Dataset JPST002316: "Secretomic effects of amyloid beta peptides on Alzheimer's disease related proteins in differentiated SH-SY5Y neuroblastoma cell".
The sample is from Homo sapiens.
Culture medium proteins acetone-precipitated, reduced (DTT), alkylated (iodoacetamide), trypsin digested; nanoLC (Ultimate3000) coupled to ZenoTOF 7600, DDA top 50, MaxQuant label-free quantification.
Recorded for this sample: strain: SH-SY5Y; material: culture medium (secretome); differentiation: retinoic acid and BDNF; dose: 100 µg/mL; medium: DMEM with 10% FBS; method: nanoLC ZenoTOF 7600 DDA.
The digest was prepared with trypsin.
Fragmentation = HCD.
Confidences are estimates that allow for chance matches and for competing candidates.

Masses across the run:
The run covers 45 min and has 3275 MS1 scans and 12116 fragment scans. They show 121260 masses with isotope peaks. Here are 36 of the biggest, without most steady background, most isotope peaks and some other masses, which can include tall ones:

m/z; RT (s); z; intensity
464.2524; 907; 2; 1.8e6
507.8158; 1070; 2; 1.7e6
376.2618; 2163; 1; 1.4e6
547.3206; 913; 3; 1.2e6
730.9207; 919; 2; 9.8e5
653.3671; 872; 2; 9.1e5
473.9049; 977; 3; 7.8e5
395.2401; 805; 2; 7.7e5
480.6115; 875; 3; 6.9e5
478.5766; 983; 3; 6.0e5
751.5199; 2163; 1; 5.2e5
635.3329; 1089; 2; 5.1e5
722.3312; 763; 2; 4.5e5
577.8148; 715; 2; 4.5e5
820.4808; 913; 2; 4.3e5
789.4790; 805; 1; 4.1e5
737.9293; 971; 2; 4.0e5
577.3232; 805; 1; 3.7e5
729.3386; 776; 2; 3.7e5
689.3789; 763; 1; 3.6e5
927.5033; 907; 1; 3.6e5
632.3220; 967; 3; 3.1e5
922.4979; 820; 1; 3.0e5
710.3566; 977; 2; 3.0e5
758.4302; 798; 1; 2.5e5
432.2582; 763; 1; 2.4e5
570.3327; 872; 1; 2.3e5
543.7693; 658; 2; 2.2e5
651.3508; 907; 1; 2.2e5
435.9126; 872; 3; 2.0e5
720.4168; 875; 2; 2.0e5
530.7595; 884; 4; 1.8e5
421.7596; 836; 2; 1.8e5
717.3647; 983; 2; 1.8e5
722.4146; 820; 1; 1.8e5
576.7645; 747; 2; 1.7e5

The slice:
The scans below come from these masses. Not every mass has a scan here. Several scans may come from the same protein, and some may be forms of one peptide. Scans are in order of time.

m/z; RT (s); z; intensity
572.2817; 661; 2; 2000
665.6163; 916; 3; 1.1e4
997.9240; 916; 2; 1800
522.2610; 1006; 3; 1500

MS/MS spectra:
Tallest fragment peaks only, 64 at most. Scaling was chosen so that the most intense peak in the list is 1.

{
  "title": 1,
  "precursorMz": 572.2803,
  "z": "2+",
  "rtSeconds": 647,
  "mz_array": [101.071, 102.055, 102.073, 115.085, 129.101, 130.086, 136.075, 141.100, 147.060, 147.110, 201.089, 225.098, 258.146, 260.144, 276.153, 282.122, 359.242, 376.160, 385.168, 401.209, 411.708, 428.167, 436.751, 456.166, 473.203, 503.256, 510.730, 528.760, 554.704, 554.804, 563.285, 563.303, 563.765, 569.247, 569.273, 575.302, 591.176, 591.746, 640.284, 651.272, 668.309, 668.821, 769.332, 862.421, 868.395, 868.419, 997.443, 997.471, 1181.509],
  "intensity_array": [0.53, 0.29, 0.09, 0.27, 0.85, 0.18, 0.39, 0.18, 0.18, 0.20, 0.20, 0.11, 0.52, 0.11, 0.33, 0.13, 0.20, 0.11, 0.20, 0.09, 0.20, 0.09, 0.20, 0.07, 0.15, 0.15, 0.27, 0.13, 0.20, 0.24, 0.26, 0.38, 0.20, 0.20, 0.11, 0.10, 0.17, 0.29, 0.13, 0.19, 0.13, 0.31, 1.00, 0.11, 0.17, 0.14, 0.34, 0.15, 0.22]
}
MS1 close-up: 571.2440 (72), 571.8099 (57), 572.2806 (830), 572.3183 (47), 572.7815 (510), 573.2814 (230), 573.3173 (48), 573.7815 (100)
Likeliest peptide: GSHC[Propionamide]LEVTVQ
Estimated probability: 0.30
Competing matches: KMEGHDGIEK, 0.10
Source protein: Unconventional myosin-Ia (MYO1A, Q9UBC5), if the peptide is right
Peak annotations for the first candidate:
101.07,immonium Q
102.06,immonium E
282.12,b3
428.17,a4
456.17,b4
563.77,p-NH3²⁺
569.25,b5
575.30,y5
862.42,y7
997.47,b9

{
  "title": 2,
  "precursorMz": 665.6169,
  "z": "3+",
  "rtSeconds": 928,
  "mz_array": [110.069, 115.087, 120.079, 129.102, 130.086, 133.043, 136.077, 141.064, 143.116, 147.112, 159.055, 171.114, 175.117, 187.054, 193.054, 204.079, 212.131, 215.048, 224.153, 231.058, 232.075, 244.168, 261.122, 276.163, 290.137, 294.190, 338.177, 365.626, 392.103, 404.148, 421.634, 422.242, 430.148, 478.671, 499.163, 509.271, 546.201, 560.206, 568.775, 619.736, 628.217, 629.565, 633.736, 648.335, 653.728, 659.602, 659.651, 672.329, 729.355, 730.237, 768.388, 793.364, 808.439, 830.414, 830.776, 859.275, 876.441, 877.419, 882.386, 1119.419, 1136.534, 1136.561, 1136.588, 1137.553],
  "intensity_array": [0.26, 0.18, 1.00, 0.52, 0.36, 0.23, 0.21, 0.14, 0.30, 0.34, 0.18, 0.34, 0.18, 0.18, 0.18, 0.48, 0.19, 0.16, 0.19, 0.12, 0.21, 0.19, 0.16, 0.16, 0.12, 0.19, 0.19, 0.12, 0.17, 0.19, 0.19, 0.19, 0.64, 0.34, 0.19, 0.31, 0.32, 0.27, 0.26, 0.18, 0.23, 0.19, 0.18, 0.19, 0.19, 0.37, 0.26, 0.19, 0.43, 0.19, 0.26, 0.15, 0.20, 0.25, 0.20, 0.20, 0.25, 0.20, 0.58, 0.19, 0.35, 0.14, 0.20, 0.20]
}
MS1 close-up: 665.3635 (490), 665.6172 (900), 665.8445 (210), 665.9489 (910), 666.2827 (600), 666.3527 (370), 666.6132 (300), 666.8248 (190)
Likeliest peptide: C[Carbamidomethyl]AC[Carbamidomethyl]SNHEPYFGYSGAFK
Estimated probability: 0.99
Peak annotations:
110.07,immonium H
120.08,immonium F
129.10,y1-H2O
130.09,y1-NH3
133.04,a1
136.08,immonium Y
147.11,y1
204.08,a2
232.08,b2
261.12,int. PY
365.63,b6²⁺
392.10,b3
421.63,b7-NH3²⁺
422.24,y4
430.15,b7²⁺
478.67,b8²⁺
509.27,y5
560.21,b9²⁺
568.78,y10²⁺
633.74,b10²⁺
653.73,b11-NH3²⁺
659.60,p-H2O³⁺
672.33,y6
729.36,y7
730.24,b6
793.36,y14-H2O²⁺
859.28,b7
876.44,y8
882.39,y15²⁺
1119.42,b9
1136.53,y10

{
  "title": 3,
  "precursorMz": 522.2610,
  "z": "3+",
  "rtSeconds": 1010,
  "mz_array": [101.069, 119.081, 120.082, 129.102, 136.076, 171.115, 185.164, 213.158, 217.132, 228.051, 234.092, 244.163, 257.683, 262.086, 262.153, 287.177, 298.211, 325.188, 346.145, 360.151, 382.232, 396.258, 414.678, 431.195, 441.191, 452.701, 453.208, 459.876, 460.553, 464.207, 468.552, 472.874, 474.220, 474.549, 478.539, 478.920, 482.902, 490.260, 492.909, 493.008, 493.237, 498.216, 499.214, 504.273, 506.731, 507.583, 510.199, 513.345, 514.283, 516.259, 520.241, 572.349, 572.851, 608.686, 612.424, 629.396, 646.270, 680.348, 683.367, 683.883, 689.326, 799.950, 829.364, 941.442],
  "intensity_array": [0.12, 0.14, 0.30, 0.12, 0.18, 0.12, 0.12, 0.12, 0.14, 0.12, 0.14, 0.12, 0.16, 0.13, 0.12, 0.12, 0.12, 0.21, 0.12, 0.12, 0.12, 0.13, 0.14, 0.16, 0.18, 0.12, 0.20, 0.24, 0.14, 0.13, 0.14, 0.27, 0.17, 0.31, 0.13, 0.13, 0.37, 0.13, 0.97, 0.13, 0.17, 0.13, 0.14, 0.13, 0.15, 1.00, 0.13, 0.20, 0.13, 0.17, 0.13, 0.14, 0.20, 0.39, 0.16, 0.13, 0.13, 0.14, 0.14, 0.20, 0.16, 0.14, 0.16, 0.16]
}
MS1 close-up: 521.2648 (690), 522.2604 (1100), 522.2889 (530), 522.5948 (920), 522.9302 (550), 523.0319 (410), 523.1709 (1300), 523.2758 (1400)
Likeliest peptide: no reliable match

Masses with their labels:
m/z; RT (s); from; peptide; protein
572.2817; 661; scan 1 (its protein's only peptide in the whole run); GSHC[Propionamide]LEVTVQ (only a guess); MYO1A, if the peptide is right (rests on one peptide)
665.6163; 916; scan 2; C[Carbamidomethyl]AC[Carbamidomethyl]SNHEPYFGYSGAFK; -
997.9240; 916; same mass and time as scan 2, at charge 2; C[Carbamidomethyl]AC[Carbamidomethyl]SNHEPYFGYSGAFK; -
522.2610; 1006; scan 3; unknown; -